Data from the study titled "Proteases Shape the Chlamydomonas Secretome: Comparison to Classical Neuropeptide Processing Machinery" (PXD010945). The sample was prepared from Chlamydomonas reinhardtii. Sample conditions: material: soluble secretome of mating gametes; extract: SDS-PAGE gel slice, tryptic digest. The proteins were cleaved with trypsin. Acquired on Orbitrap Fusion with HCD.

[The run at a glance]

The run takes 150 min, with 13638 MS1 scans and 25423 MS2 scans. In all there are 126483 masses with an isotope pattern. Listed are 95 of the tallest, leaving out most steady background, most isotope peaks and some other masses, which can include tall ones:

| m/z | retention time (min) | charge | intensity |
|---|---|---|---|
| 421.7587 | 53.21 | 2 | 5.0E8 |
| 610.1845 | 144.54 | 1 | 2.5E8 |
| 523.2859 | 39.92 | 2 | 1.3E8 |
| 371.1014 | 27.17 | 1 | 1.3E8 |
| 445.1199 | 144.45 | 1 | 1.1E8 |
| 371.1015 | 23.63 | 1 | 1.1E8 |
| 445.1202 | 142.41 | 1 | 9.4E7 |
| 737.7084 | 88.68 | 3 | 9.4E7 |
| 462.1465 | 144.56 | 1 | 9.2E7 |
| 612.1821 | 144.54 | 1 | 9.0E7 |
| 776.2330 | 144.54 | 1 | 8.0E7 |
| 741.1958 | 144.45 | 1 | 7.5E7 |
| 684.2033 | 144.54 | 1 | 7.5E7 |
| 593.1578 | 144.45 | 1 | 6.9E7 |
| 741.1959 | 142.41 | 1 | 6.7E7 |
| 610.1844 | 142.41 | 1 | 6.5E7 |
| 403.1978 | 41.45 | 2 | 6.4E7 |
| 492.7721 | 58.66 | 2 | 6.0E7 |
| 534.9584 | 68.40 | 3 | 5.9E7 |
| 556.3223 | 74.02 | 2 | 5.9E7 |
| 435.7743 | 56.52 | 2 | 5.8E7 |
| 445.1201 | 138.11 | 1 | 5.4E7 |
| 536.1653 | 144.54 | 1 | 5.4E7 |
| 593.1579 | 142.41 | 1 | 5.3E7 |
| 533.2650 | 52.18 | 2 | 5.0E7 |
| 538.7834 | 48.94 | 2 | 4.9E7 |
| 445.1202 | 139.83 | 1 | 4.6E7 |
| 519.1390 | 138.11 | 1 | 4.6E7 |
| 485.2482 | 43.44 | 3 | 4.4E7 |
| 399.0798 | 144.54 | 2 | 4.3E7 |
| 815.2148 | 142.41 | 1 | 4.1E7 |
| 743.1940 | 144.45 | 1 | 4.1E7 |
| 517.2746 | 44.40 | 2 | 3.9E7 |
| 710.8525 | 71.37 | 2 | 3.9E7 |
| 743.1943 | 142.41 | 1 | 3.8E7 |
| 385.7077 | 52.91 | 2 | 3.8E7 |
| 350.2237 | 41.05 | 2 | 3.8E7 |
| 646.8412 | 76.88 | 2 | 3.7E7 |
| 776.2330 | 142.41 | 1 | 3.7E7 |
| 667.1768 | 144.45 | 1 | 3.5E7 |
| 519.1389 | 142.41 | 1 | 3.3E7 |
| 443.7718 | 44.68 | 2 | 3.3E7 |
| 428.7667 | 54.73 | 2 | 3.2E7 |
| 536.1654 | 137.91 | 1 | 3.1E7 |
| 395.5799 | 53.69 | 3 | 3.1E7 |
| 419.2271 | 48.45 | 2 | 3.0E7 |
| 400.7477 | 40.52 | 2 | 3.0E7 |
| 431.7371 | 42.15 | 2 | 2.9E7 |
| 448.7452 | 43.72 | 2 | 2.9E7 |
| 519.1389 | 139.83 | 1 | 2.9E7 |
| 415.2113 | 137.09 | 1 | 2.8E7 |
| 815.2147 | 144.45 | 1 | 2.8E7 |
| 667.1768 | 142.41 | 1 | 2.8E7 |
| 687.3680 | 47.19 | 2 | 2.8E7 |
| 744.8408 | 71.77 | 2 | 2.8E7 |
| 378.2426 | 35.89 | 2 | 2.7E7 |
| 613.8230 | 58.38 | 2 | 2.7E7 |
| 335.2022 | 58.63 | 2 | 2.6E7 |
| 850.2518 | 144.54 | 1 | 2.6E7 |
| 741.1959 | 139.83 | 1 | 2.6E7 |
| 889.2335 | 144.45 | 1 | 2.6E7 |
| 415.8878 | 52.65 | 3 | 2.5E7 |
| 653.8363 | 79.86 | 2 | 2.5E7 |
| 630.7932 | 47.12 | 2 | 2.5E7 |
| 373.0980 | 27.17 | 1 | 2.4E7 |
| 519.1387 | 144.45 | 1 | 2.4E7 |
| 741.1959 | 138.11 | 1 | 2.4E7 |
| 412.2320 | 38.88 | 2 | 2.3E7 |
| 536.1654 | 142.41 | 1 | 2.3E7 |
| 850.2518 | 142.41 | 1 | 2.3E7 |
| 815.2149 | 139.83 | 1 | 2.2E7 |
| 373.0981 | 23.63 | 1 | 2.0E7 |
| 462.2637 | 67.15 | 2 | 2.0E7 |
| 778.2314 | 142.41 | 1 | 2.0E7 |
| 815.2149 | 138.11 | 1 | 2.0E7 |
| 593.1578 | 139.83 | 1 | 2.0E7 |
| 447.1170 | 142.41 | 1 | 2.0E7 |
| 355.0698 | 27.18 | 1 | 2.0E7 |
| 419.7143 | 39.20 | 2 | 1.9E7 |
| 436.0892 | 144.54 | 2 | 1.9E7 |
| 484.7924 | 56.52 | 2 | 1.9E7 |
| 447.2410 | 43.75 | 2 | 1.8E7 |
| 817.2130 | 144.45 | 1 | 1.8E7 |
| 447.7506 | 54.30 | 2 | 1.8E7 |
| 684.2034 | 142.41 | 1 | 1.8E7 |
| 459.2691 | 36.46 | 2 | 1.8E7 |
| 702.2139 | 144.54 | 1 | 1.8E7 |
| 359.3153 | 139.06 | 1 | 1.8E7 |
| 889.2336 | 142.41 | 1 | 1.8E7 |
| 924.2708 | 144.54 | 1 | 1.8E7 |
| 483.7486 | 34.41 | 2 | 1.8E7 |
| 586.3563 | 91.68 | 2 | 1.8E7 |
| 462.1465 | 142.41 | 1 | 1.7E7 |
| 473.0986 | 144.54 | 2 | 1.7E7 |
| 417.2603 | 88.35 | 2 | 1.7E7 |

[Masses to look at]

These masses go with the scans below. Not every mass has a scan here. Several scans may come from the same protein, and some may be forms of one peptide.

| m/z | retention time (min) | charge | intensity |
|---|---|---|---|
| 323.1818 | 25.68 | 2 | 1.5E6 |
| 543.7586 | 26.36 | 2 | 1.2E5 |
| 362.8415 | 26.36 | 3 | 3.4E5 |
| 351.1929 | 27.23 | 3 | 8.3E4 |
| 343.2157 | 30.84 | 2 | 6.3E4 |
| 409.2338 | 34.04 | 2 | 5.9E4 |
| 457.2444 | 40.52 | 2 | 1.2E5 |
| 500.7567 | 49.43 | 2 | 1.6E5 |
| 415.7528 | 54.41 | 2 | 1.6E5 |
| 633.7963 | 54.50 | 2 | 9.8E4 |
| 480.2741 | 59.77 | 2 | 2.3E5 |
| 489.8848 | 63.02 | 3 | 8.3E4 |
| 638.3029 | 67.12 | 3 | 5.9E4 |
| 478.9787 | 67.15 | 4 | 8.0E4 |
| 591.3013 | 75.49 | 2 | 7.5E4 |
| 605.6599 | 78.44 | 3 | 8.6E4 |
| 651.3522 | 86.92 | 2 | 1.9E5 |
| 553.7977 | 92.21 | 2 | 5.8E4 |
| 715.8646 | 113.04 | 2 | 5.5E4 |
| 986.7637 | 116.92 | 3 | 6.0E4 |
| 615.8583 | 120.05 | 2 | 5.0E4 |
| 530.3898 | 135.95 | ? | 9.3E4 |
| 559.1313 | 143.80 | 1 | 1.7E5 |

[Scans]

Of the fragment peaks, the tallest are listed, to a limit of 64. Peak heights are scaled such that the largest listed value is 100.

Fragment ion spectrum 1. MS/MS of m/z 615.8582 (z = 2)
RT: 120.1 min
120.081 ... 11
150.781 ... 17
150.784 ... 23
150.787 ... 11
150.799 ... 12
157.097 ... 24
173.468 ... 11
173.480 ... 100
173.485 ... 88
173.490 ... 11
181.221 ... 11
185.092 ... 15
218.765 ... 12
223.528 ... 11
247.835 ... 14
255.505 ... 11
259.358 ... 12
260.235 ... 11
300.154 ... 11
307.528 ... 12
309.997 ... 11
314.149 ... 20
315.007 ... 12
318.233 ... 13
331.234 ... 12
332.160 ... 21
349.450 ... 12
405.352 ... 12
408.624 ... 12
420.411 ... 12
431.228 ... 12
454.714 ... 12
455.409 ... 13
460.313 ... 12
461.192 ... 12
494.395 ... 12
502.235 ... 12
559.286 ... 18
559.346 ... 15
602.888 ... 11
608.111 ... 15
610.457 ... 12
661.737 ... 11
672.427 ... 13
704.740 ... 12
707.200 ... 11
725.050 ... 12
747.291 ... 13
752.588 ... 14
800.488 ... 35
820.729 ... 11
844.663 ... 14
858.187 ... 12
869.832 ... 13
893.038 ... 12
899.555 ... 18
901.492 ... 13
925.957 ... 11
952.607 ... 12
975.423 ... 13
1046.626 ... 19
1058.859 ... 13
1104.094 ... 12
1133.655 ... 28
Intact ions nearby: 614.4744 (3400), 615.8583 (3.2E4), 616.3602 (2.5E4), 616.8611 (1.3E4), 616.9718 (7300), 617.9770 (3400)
Best hit: PSFVQILDALK (99%)
From: Protein kinase domain-containing protein (CHLRE_08g384900v5, A0A2K3DIA9)
Peak labels:
- imm(F), 120.081
- a2, 157.097
- b2, 185.092
- internal LDA, 300.154
- b3-H2O, 314.149
- y3, 331.234
- b3, 332.160
- b4, 431.228
- b5, 559.286
- y5, 559.346
- y6, 672.427
- y7, 800.488
- y8, 899.555
- y9, 1046.626
- y10, 1133.655

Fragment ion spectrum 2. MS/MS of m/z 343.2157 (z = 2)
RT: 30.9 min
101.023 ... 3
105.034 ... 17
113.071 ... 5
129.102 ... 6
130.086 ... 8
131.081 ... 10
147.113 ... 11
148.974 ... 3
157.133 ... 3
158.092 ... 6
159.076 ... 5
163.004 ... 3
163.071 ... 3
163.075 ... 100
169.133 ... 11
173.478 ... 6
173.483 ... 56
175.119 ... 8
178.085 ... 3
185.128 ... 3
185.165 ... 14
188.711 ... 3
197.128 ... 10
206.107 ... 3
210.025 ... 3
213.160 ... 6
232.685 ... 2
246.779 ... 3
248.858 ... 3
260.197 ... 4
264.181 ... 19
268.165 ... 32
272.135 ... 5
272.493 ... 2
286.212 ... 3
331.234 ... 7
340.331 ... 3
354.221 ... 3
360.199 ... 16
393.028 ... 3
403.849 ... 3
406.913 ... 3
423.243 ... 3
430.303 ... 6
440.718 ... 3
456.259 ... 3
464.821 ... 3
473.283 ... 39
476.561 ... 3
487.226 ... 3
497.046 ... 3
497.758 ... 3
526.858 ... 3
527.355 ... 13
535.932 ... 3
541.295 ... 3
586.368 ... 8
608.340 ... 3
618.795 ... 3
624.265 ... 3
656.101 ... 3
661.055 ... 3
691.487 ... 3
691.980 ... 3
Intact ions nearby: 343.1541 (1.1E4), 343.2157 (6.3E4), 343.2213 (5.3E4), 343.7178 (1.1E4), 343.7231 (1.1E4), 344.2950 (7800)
Best hit: GTPVAIK (98%)
From: Protein kinase domain-containing protein (CHLRE_08g384900v5, A0A2K3DIA9)
Peak labels:
- y1-H2O, 129.102
- y1-NH3, 130.086
- a2, 131.081
- y1, 147.113
- b2, 159.076
- y2, 260.197
- y5 2+, 264.181
- y3, 331.234
- y4, 430.303
- y5, 527.355

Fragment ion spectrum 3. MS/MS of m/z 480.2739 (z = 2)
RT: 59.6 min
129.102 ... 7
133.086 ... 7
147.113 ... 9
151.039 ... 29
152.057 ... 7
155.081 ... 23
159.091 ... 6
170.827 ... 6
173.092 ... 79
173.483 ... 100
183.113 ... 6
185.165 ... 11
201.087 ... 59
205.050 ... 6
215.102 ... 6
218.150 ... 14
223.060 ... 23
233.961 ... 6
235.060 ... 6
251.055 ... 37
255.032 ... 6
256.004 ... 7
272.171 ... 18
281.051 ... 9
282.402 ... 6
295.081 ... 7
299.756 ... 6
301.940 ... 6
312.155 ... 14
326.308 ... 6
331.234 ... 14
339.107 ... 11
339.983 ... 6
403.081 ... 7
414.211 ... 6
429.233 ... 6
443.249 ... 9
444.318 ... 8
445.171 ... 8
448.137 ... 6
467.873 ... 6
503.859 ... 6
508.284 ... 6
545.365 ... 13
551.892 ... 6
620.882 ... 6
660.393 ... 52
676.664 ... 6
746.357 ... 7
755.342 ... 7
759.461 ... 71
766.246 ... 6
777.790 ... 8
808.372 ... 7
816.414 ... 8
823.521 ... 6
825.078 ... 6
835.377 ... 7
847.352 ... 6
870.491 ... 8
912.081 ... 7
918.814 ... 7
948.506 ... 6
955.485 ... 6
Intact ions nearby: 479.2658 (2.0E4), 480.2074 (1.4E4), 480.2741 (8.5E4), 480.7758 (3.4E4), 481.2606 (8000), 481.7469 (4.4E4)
Best hit: AEVDTLLAK (99%)
From: Ribokinase (CHLRE_10g424500v5, A0A2K3D9E8)
Peak labels:
- y1-H2O, 129.102
- y1, 147.113
- a2, 173.092
- b2, 201.087
- y2, 218.150
- y3, 331.234
- internal VDTL, 429.233
- internal DTLL, 443.249
- y4, 444.318
- y5, 545.365
- y6, 660.393
- y7, 759.461
- y8-H2O, 870.491

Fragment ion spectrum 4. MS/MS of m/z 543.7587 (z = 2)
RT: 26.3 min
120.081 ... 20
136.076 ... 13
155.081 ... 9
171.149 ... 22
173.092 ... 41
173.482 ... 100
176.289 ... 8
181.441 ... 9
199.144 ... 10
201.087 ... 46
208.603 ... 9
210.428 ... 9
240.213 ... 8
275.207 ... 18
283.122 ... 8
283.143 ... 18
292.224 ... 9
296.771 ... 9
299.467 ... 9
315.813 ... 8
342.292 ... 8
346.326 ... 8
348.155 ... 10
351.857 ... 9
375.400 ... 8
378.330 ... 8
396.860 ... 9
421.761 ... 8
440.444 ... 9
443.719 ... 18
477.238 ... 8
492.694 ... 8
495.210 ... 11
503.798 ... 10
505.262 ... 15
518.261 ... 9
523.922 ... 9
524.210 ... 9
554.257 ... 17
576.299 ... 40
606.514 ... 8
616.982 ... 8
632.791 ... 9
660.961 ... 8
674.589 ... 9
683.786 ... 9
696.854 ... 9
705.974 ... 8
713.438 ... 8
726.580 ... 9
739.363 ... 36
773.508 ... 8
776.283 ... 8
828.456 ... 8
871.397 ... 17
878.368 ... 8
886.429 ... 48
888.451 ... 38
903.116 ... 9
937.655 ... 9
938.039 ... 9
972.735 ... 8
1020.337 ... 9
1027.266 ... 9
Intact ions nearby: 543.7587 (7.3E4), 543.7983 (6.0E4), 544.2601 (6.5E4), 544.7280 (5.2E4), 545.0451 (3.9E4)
Best hit: AEFYADDKK (99%)
From: Pherophorin-C2 protein (Q3HTK5)
Peak labels:
- imm(F), 120.081
- imm(Y), 136.076
- a2, 173.092
- b2, 201.087
- y2, 275.207
- b3, 348.155
- y7 2+, 443.719
- y4, 505.262
- y5, 576.299
- y6, 739.363
- y7, 886.429

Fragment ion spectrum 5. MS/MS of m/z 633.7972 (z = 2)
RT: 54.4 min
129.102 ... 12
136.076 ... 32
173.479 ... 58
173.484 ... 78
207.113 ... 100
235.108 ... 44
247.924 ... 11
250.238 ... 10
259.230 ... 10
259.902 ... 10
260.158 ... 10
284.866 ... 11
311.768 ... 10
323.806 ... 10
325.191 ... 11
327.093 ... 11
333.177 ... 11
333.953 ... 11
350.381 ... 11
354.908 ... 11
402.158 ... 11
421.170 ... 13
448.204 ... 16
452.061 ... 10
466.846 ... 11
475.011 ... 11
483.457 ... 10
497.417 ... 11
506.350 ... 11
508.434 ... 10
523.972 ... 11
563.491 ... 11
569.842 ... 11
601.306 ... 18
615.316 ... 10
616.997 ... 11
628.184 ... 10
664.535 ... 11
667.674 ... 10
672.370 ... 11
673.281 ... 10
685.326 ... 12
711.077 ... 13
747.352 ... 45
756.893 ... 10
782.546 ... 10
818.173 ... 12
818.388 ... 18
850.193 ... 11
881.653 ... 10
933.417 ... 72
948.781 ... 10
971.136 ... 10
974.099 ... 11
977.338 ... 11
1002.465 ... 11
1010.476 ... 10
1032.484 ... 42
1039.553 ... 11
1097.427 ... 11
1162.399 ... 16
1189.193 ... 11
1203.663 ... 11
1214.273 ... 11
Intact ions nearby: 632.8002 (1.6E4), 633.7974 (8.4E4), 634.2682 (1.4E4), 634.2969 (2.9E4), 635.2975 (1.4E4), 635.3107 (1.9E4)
Best hit: AYVDALGEDADK (99%)
From: Uncharacterized protein (CHLRE_13g562850v5, A8HR79)
Peak labels:
- y1-H2O, 129.102
- imm(Y), 136.076
- a2, 207.113
- b2, 235.108
- y3, 333.177
- y4, 448.204
- b6-H2O, 615.316
- y7, 747.352
- y8, 818.388
- y9, 933.417
- y10, 1032.484

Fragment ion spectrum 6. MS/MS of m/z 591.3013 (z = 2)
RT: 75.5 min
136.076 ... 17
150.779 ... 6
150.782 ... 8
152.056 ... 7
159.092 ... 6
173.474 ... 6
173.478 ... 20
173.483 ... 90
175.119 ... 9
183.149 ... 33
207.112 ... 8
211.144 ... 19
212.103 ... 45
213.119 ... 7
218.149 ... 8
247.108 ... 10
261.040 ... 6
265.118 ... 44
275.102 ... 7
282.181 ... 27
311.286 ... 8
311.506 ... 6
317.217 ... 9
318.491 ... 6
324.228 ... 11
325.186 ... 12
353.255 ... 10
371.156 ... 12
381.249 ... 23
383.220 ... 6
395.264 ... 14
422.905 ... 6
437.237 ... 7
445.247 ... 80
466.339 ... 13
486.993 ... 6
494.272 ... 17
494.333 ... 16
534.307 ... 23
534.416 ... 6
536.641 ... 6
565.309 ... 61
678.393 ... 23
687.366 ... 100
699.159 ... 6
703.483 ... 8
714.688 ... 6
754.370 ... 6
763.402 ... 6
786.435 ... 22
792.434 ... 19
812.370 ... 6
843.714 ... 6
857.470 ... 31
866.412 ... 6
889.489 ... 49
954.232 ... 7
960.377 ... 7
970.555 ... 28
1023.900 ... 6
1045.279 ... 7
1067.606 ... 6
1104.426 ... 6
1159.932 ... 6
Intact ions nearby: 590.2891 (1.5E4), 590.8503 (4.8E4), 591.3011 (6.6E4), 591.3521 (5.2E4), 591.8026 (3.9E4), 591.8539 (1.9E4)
Best hit: EYPNIAGYVR (99%)
From: Uncharacterized protein (CHLRE_12g538100v5, A8IVD4)
Peak labels:
- imm(Y), 136.076
- y1, 175.119
- a2, 265.118
- b2-H2O, 275.102
- internal PNI, 325.186
- y8 2+, 445.247
- y4, 494.272
- y5, 565.309
- y6, 678.393
- y7, 792.434
- y8, 889.489
Apparently also in the isolation window: LPLAVPSADVAK (2+, m/z 590.85): b2 211.144, y2 218.149, y3 317.217, b3 324.228, b4 395.264, b5 494.333, y7 687.366, y8 786.435, y9 857.470, y10 970.555, y11 1067.606

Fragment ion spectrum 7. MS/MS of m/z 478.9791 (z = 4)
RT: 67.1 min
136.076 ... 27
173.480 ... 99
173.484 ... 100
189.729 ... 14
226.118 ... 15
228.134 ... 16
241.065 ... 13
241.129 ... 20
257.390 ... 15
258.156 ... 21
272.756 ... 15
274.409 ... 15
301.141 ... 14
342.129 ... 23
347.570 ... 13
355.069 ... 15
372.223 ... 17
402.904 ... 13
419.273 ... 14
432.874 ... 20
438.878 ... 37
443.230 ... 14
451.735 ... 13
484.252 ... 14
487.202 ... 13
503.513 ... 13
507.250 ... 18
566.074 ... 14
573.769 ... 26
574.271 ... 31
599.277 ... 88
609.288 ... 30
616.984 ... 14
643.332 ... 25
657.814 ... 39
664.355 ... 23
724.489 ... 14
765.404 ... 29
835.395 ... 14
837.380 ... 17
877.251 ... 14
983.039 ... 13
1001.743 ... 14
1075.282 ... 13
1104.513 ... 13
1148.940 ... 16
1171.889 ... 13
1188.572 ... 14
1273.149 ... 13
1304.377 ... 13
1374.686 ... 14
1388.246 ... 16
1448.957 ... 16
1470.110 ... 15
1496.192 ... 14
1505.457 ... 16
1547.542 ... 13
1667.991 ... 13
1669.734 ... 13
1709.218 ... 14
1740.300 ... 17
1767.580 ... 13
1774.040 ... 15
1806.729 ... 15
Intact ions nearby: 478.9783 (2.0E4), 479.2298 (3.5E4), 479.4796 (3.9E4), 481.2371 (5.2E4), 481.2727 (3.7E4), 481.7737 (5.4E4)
Best hit: TRPEDPADEHTGWVFR (99%)
From: Uncharacterized protein (CHLRE_12g538100v5, A8IVD4)
Peak labels:
- b2-NH3, 241.129
- b2, 258.156
- internal PED, 342.129
- y11 3+, 438.878
- y7 2+, 451.735
- b4, 484.252
- y8-H2O 2+, 507.250
- y9 2+, 573.769
- y9 2+ M+1, 574.271
- b5, 599.277
- y10 2+, 609.288
- y11 2+, 657.814
- y5, 664.355
- y6, 765.404

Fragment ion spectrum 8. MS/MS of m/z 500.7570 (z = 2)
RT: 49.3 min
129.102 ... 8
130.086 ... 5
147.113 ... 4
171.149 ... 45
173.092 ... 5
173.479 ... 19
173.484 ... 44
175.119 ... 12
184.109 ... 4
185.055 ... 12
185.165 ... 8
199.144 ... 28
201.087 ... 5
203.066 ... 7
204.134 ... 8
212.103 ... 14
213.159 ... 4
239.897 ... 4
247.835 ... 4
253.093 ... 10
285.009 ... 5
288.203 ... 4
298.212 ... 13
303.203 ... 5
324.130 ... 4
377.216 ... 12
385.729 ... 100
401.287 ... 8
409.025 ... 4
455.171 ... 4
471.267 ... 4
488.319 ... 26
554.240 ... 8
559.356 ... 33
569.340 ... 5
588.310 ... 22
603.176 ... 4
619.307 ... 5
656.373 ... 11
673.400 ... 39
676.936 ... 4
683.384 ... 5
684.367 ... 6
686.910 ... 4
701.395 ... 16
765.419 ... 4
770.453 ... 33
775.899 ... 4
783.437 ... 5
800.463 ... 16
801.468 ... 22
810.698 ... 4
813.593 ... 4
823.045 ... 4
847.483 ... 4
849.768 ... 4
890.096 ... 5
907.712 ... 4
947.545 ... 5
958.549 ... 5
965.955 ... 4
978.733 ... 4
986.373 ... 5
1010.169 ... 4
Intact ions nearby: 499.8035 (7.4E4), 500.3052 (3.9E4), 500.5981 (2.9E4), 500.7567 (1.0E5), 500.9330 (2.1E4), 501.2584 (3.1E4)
Best hit: DDPNASLLR (99%)
From: Ribokinase (CHLRE_10g424500v5, A0A2K3D9E8)
Peak labels:
- y1, 175.119
- a2, 203.066
- y2, 288.203
- y7-NH3 2+, 377.216
- y7 2+, 385.729
- y3, 401.287
- y4, 488.319
- y5, 559.356
- y6-NH3, 656.373
- y6, 673.400
- y7, 770.453
Apparently also in the isolation window: VVVLGNGGVGK (2+, m/z 499.80): y1 147.113, b2 199.144, y2 204.134, b3 298.212, y3 303.203, y7 588.310, y8 701.395, y9 800.463

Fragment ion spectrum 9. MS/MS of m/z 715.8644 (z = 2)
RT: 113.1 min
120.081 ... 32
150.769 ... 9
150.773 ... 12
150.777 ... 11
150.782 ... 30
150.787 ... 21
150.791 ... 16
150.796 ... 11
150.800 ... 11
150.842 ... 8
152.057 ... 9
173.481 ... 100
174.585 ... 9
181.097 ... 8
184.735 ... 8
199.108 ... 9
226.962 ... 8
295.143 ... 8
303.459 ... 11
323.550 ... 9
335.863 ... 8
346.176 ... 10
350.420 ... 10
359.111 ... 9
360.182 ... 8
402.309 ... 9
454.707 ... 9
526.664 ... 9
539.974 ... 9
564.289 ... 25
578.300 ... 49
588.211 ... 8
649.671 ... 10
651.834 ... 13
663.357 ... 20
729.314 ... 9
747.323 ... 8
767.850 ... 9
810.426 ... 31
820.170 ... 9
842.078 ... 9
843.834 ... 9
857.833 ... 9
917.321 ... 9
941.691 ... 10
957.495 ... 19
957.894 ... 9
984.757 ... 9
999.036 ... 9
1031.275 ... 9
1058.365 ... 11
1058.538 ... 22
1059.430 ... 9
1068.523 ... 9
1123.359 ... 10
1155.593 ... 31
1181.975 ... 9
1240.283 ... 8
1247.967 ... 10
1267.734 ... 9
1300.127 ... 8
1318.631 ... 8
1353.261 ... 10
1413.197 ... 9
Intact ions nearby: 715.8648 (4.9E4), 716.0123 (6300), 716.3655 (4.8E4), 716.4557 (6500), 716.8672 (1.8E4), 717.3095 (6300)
Best hit: AGFPTFFVGQFGR (99%)
From: Ribokinase (CHLRE_10g424500v5, A0A2K3D9E8)
Peak labels:
- imm(F), 120.081
- internal FPT, 346.176
- y5, 564.289
- y10 2+, 578.300
- y11 2+, 651.834
- y6, 663.357
- y7, 810.426
- y8, 957.495
- y9, 1058.538
- y10, 1155.593

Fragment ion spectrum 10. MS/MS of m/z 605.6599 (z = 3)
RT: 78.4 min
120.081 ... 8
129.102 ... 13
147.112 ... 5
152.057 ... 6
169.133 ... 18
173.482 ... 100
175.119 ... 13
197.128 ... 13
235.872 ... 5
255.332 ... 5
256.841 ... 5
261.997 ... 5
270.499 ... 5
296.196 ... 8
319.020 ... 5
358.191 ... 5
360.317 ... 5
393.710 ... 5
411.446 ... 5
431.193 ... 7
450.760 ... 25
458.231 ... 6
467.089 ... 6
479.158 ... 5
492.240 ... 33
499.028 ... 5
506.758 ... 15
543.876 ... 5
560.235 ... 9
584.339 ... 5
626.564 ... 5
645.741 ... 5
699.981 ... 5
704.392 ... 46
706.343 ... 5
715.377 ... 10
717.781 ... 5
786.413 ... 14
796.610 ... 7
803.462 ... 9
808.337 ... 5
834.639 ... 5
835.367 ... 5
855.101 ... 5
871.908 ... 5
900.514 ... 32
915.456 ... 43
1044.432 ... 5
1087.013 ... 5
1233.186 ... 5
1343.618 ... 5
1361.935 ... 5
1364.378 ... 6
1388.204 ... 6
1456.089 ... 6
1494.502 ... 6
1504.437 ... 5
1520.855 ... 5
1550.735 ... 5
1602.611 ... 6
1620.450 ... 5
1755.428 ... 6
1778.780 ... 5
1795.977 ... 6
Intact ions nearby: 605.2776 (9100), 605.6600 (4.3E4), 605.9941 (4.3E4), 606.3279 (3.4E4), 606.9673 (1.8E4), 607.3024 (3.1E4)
Best hit: VGAKPDFAEPVVLTTDR (90%)
From: Uncharacterized protein (CHLRE_01g058886v5, A0A2K3E8F6)
Peak labels:
- imm(F), 120.081
- a2, 129.102
- internal PV-CO, 169.133
- y1, 175.119
- internal PV, 197.128
- internal PVV, 296.196
- b7 2+, 358.191
- b8 2+, 393.710
- internal PDFA, 431.193
- y8 2+, 450.760
- b9 2+, 458.231
- y4, 492.240
- b10 2+, 506.758
- internal PDFAE, 560.235
- y6, 704.392
- b7, 715.377
- b8, 786.413
- y7, 803.462
- y8, 900.514
- b9, 915.456

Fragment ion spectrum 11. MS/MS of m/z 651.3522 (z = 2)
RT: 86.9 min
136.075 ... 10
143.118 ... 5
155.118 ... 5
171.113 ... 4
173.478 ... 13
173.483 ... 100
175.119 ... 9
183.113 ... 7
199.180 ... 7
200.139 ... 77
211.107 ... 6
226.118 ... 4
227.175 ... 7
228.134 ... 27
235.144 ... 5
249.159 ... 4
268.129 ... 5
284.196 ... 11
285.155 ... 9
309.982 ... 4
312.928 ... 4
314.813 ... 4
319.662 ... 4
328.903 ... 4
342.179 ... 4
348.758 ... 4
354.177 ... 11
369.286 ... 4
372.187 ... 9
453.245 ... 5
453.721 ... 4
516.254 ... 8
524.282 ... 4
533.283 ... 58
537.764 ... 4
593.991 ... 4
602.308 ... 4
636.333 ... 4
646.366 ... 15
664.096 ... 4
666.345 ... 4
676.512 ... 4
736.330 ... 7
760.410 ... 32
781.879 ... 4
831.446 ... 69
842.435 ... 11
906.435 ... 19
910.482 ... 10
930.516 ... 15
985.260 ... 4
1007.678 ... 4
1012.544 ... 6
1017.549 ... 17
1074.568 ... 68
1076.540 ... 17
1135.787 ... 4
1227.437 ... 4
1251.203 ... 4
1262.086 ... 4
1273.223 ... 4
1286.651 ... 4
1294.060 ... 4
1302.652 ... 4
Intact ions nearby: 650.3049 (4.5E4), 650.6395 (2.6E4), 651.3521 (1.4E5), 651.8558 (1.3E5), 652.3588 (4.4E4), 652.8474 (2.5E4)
Best hit: NLGSVANLPNFR (99%)
From: NAD(P)-binding domain-containing protein (CHLRE_02g083800v5, A0A2K3E0N9)
Peak labels:
- internal LG-CO, 143.118
- internal LG, 171.113
- y1, 175.119
- a2, 200.139
- b2-NH3, 211.107
- b2, 228.134
- b3-NH3, 268.129
- b3, 285.155
- b4-H2O, 354.177
- b4, 372.187
- b5-H2O, 453.245
- y4-NH3, 516.254
- b6-H2O, 524.282
- y4, 533.283
- y5, 646.366
- y6, 760.410
- y7, 831.446
- y8, 930.516
- y9, 1017.549
- y10, 1074.568

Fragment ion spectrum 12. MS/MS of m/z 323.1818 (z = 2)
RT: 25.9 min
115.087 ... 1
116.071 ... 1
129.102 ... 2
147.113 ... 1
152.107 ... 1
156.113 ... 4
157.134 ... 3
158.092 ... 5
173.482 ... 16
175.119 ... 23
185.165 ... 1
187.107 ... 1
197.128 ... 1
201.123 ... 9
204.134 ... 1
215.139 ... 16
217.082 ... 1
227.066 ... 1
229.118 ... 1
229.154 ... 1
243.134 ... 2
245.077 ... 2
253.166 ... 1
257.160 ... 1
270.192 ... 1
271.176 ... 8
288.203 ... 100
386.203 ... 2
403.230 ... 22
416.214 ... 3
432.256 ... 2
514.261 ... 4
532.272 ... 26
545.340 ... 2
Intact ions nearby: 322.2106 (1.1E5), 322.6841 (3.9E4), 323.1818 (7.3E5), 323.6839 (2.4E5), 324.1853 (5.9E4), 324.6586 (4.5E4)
Best hit: ALDAAGK (30%) or LADAAGK (5%)
Two adjacent residues could be the other way round.
From: Uncharacterized protein (CHLRE_17g697500v5, A8IQV3), if the peptide is right
Peak labels, assuming the first:
- y1-H2O, 129.102
- y1, 147.113
- a2, 157.134
- y2-NH3, 187.107
- y2, 204.134
- y3-H2O, 257.160

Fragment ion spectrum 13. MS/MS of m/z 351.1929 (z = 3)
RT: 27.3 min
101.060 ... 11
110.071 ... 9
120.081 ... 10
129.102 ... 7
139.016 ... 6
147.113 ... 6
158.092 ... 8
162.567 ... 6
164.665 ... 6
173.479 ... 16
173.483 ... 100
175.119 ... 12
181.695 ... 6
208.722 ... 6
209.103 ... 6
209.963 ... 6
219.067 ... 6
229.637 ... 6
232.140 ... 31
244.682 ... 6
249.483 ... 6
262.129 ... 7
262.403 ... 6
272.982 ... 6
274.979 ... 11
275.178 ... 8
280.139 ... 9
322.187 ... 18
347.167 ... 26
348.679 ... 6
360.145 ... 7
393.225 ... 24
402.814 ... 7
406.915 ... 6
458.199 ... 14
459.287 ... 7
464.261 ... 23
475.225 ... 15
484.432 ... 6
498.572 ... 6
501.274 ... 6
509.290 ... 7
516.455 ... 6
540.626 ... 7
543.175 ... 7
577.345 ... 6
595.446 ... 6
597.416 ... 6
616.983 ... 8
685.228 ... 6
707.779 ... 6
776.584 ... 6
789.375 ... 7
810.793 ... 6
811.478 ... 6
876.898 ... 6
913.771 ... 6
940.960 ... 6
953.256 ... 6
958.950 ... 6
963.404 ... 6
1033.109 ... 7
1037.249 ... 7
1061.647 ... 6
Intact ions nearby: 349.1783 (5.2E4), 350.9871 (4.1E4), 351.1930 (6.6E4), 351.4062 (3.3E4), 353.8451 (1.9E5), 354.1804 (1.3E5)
Best hit: AIHAAIQDGR (99%)
From: phosphoribosylglycinamide formyltransferase 1 (CHLRE_12g550700v5, A0A2K3D664)
Peak labels:
- imm(H), 110.071
- y1-NH3, 158.092
- y1, 175.119
- y2, 232.140
- internal HAA, 280.139
- b3, 322.187
- y3, 347.167
- b4, 393.225
- y4-NH3, 458.199
- b5, 464.261
- y4, 475.225
- b6, 577.345

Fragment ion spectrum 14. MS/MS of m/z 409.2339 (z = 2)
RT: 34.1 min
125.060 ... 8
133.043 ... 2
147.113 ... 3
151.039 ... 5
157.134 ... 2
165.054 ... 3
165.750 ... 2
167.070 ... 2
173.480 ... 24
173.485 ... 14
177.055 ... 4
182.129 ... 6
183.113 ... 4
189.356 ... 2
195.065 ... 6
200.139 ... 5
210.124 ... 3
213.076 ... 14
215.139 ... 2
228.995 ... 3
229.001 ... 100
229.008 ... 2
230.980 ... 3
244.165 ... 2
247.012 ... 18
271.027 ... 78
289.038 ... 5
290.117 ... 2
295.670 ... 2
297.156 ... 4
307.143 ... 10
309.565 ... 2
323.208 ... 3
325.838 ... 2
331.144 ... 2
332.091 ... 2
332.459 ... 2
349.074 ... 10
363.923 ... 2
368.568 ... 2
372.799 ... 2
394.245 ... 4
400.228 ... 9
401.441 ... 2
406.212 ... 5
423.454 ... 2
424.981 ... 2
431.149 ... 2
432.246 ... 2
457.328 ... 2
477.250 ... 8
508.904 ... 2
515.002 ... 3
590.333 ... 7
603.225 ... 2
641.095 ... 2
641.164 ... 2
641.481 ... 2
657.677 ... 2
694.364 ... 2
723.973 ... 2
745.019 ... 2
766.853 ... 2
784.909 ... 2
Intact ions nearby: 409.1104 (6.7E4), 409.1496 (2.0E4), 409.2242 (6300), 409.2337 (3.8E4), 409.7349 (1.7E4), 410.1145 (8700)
Best hit: QVIAVC[+57.0215]K (90%)
From: Uncharacterized protein (CHLRE_01g058886v5, A0A2K3E8F6)
Peak labels:
- imm(C(cam)), 133.043
- y1, 147.113
- a2, 200.139
- b2-H2O, 210.124
- y2-NH3, 290.117
- y5 2+, 295.670
- y2, 307.143
- b3-H2O, 323.208
- b4-H2O, 394.245
- parent-H2O 2+, 400.228
- y3, 406.212
- y4, 477.250
- y5, 590.333

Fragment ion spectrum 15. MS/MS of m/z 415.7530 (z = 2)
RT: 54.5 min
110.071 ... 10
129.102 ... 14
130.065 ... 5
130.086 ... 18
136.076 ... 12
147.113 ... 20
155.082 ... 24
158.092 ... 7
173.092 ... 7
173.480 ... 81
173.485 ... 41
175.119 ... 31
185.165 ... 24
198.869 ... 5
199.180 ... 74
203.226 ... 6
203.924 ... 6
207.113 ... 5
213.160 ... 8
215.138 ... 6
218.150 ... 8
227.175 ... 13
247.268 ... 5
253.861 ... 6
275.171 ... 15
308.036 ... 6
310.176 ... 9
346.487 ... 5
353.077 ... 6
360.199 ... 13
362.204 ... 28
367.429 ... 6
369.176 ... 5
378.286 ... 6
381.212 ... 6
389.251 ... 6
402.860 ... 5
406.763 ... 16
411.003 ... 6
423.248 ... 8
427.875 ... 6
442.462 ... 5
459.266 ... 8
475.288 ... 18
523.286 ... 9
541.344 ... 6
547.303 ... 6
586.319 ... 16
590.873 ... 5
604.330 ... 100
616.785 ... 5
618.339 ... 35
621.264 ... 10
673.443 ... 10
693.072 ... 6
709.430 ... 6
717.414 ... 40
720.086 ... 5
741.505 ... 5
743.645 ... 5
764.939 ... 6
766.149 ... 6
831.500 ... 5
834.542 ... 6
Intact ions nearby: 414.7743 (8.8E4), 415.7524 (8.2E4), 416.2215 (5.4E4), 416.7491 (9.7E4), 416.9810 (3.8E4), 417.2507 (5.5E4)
Best hit: LLELSGAK (99%)
From: Uncharacterized protein (CHLRE_13g562850v5, A8HR79)
Peak labels:
- y1-H2O, 129.102
- y1-NH3, 130.086
- y1, 147.113
- y4-NH3 2+, 173.092
- a2, 199.180
- y2, 218.150
- b2, 227.175
- y3, 275.171
- y4, 362.204
- y5, 475.288
- y6-H2O, 586.319
- y6, 604.330
- y7, 717.414

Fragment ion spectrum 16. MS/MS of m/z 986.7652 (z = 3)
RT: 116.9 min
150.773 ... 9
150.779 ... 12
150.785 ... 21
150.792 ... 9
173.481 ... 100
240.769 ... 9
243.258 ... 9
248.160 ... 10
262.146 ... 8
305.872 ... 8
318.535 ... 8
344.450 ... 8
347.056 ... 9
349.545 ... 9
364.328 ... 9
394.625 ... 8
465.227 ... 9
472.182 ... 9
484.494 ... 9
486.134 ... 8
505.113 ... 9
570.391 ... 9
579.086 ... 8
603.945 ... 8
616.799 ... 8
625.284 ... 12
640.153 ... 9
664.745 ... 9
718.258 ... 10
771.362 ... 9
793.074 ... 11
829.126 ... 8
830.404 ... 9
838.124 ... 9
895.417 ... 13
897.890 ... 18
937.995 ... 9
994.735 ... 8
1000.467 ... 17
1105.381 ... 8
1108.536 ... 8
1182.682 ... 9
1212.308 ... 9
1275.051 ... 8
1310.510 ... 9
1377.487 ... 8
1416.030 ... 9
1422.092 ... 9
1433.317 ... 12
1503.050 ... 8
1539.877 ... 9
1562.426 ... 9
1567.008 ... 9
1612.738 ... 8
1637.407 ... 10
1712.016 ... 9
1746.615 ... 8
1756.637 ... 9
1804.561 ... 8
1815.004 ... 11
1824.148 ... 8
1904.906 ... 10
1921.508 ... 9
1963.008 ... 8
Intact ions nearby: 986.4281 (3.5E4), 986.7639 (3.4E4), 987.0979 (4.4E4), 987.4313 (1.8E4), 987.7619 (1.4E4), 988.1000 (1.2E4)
Best hit: NDTPLSDFC[+57.0215]LPANDGVC[+57.0215]WGNVFDDTK isolated at M+1 (60%)
From: Pherophorin-C2 protein (Q3HTK5), if the peptide is right
Peak labels:
- y2, 248.160
- y5, 625.284
- y8, 895.417
- y16 2+, 897.890
- y25 2+, 1422.092

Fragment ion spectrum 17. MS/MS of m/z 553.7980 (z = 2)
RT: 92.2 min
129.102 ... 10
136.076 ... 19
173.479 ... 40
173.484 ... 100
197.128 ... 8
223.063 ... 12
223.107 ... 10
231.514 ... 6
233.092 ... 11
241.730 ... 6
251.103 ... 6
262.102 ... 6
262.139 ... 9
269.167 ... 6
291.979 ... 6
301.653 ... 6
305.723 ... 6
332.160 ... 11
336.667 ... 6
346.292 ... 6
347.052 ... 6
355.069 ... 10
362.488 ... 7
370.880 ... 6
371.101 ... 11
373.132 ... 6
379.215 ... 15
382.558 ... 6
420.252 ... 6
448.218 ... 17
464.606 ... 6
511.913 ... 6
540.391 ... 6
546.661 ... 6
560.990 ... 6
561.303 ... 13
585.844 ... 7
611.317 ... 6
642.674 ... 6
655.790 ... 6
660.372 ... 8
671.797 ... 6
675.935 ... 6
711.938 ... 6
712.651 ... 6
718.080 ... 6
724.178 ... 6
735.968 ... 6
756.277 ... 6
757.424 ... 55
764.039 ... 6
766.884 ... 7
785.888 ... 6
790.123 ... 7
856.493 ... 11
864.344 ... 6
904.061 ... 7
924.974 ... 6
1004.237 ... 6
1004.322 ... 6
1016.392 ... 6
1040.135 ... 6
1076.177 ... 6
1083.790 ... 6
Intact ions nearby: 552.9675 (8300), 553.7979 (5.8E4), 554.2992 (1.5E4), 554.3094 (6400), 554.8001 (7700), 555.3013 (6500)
Best hit: YSVPVLWDK (99%)
From: Uncharacterized protein (CHLRE_12g538100v5, A8IVD4)
Peak labels:
- y1-H2O, 129.102
- imm(Y), 136.076
- a2, 223.107
- b2-H2O, 233.092
- b2, 251.103
- y2, 262.139
- b3-H2O, 332.160
- y6 2+, 379.215
- y3, 448.218
- y4, 561.303
- internal PVLWD, 611.317
- y5, 660.372
- y6, 757.424
- y7, 856.493

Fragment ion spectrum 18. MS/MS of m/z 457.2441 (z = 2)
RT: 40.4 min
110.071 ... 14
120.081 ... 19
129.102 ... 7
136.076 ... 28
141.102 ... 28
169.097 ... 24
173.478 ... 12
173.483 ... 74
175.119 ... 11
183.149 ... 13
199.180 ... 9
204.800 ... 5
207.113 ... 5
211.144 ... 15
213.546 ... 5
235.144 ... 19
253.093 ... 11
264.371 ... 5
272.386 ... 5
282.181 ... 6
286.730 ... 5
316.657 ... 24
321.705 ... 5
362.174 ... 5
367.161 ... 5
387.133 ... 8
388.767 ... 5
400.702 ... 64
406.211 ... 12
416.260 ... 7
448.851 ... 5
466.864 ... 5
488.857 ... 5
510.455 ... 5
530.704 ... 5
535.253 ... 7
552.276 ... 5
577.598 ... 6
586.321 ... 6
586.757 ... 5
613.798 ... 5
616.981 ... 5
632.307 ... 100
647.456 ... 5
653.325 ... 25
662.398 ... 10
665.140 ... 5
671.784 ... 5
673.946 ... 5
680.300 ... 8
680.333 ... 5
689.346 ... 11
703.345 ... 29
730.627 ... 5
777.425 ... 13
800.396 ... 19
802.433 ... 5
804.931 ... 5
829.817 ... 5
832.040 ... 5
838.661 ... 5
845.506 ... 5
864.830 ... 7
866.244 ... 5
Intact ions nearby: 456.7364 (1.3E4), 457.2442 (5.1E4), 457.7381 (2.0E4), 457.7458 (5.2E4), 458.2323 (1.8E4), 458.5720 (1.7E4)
Best hit: LPAPEC[+57.0215]VK (99%)
From: glutaminase (CHLRE_03g167051v5, A0A2K3DWS8)
Peak labels:
- y1-H2O, 129.102
- a2, 183.149
- b2, 211.144
- b3, 282.181
- y5 2+, 316.657
- internal PEC[+57.0215], 387.133
- y7 2+, 400.702
- y3, 406.211
- y4, 535.253
- y5, 632.307
- y6, 703.345
- y7, 800.396

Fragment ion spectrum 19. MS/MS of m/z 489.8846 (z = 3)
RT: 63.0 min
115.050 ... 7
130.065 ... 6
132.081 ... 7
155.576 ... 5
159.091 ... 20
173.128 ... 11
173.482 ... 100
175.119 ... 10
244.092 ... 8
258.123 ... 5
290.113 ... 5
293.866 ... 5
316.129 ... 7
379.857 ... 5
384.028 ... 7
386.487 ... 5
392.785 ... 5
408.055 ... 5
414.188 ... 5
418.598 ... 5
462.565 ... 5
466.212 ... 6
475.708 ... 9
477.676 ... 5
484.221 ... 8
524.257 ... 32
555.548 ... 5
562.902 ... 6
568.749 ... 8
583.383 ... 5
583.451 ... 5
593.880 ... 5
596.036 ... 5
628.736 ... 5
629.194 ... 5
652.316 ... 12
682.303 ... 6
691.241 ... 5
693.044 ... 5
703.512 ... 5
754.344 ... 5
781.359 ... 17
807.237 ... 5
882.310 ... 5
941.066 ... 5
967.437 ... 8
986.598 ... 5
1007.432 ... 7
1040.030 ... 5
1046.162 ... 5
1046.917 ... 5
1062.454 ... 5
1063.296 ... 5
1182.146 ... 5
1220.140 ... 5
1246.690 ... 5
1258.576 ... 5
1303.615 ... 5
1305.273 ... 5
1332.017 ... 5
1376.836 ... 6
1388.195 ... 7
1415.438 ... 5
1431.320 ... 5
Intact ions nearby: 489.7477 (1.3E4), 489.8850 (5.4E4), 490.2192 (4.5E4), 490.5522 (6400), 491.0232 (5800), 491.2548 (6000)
Best hit: GGEAWWEQPHDR (99%)
From: Uncharacterized protein (CHLRE_12g538100v5, A8IVD4)
Peak labels:
- b2, 115.050
- imm(W), 159.091
- y1, 175.119
- b3, 244.092
- y7-NH3 2+, 475.708
- y7 2+, 484.221
- y4, 524.257
- y8-NH3 2+, 568.749
- y5, 652.316
- y6, 781.359
- y7, 967.437

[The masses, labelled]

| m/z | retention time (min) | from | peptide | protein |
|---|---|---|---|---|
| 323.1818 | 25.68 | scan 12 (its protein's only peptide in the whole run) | ALDAAGK (only a guess) | Uncharacterized protein (A8IQV3), if the peptide is right (rests on one peptide) |
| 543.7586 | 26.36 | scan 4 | AEFYADDKK | Pherophorin-C2 protein (Q3HTK5) |
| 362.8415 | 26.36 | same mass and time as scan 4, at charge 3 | AEFYADDKK | Pherophorin-C2 protein (Q3HTK5) |
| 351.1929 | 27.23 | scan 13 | AIHAAIQDGR | phosphoribosylglycinamide formyltransferase 1 (A0A2K3D664) |
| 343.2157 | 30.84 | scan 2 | GTPVAIK | Protein kinase domain-containing protein (A0A2K3DIA9) |
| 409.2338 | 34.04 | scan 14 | QVIAVC[+57.0215]K | Uncharacterized protein (A0A2K3E8F6) |
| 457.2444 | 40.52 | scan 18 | LPAPEC[+57.0215]VK | glutaminase (A0A2K3DWS8) |
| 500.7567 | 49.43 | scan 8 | DDPNASLLR | Ribokinase (A0A2K3D9E8) |
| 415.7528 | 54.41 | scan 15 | LLELSGAK | Uncharacterized protein (A8HR79) |
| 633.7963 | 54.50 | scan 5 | AYVDALGEDADK | Uncharacterized protein (A8HR79) |
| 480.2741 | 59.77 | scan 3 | AEVDTLLAK | Ribokinase (A0A2K3D9E8) |
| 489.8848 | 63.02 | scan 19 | GGEAWWEQPHDR | Uncharacterized protein (A8IVD4) |
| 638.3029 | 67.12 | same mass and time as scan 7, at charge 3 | TRPEDPADEHTGWVFR | Uncharacterized protein (A8IVD4) |
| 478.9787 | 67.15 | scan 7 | TRPEDPADEHTGWVFR | Uncharacterized protein (A8IVD4) |
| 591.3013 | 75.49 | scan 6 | EYPNIAGYVR | Uncharacterized protein (A8IVD4) |
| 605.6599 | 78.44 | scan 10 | VGAKPDFAEPVVLTTDR | Uncharacterized protein (A0A2K3E8F6) |
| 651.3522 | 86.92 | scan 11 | NLGSVANLPNFR | NAD(P)-binding domain-containing protein (A0A2K3E0N9) |
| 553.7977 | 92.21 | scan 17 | YSVPVLWDK | Uncharacterized protein (A8IVD4) |
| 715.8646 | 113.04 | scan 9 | AGFPTFFVGQFGR | Ribokinase (A0A2K3D9E8) |
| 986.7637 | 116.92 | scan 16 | NDTPLSDFC[+57.0215]LPANDGVC[+57.0215]WGNVFDDTK isolated at M+1 (uncertain) | Pherophorin-C2 protein (Q3HTK5), if the peptide is right |
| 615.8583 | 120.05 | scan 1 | PSFVQILDALK | Protein kinase domain-containing protein (A0A2K3DIA9) |
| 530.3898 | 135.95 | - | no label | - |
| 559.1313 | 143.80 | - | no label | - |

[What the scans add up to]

- Scans 1 and 2: 2 peptides of Protein kinase domain-containing protein (CHLRE_08g384900v5, A0A2K3DIA9). These scans cover residues 69-75 and 284-294 of its 300 residues.
- Scans 3, 8 and 9: 3 peptides of Ribokinase (CHLRE_10g424500v5, A0A2K3D9E8). These scans cover residues 53-74 and 301-309 of its 310 residues.
- Scans 5 and 15: 2 peptides of Uncharacterized protein (CHLRE_13g562850v5, A8HR79). These scans cover residues 116-127 and 185-192 of its 266 residues.
- Scans 6, 7, 17 and 19: 4 peptides of Uncharacterized protein (CHLRE_12g538100v5, A8IVD4). These scans cover residues 84-99, 145-153, 281-290 and 327-338 of its 348 residues.
- Scans 10 and 14: 2 peptides of Uncharacterized protein (CHLRE_01g058886v5, A0A2K3E8F6). These scans cover residues 132-138 and 297-313 of its 400 residues.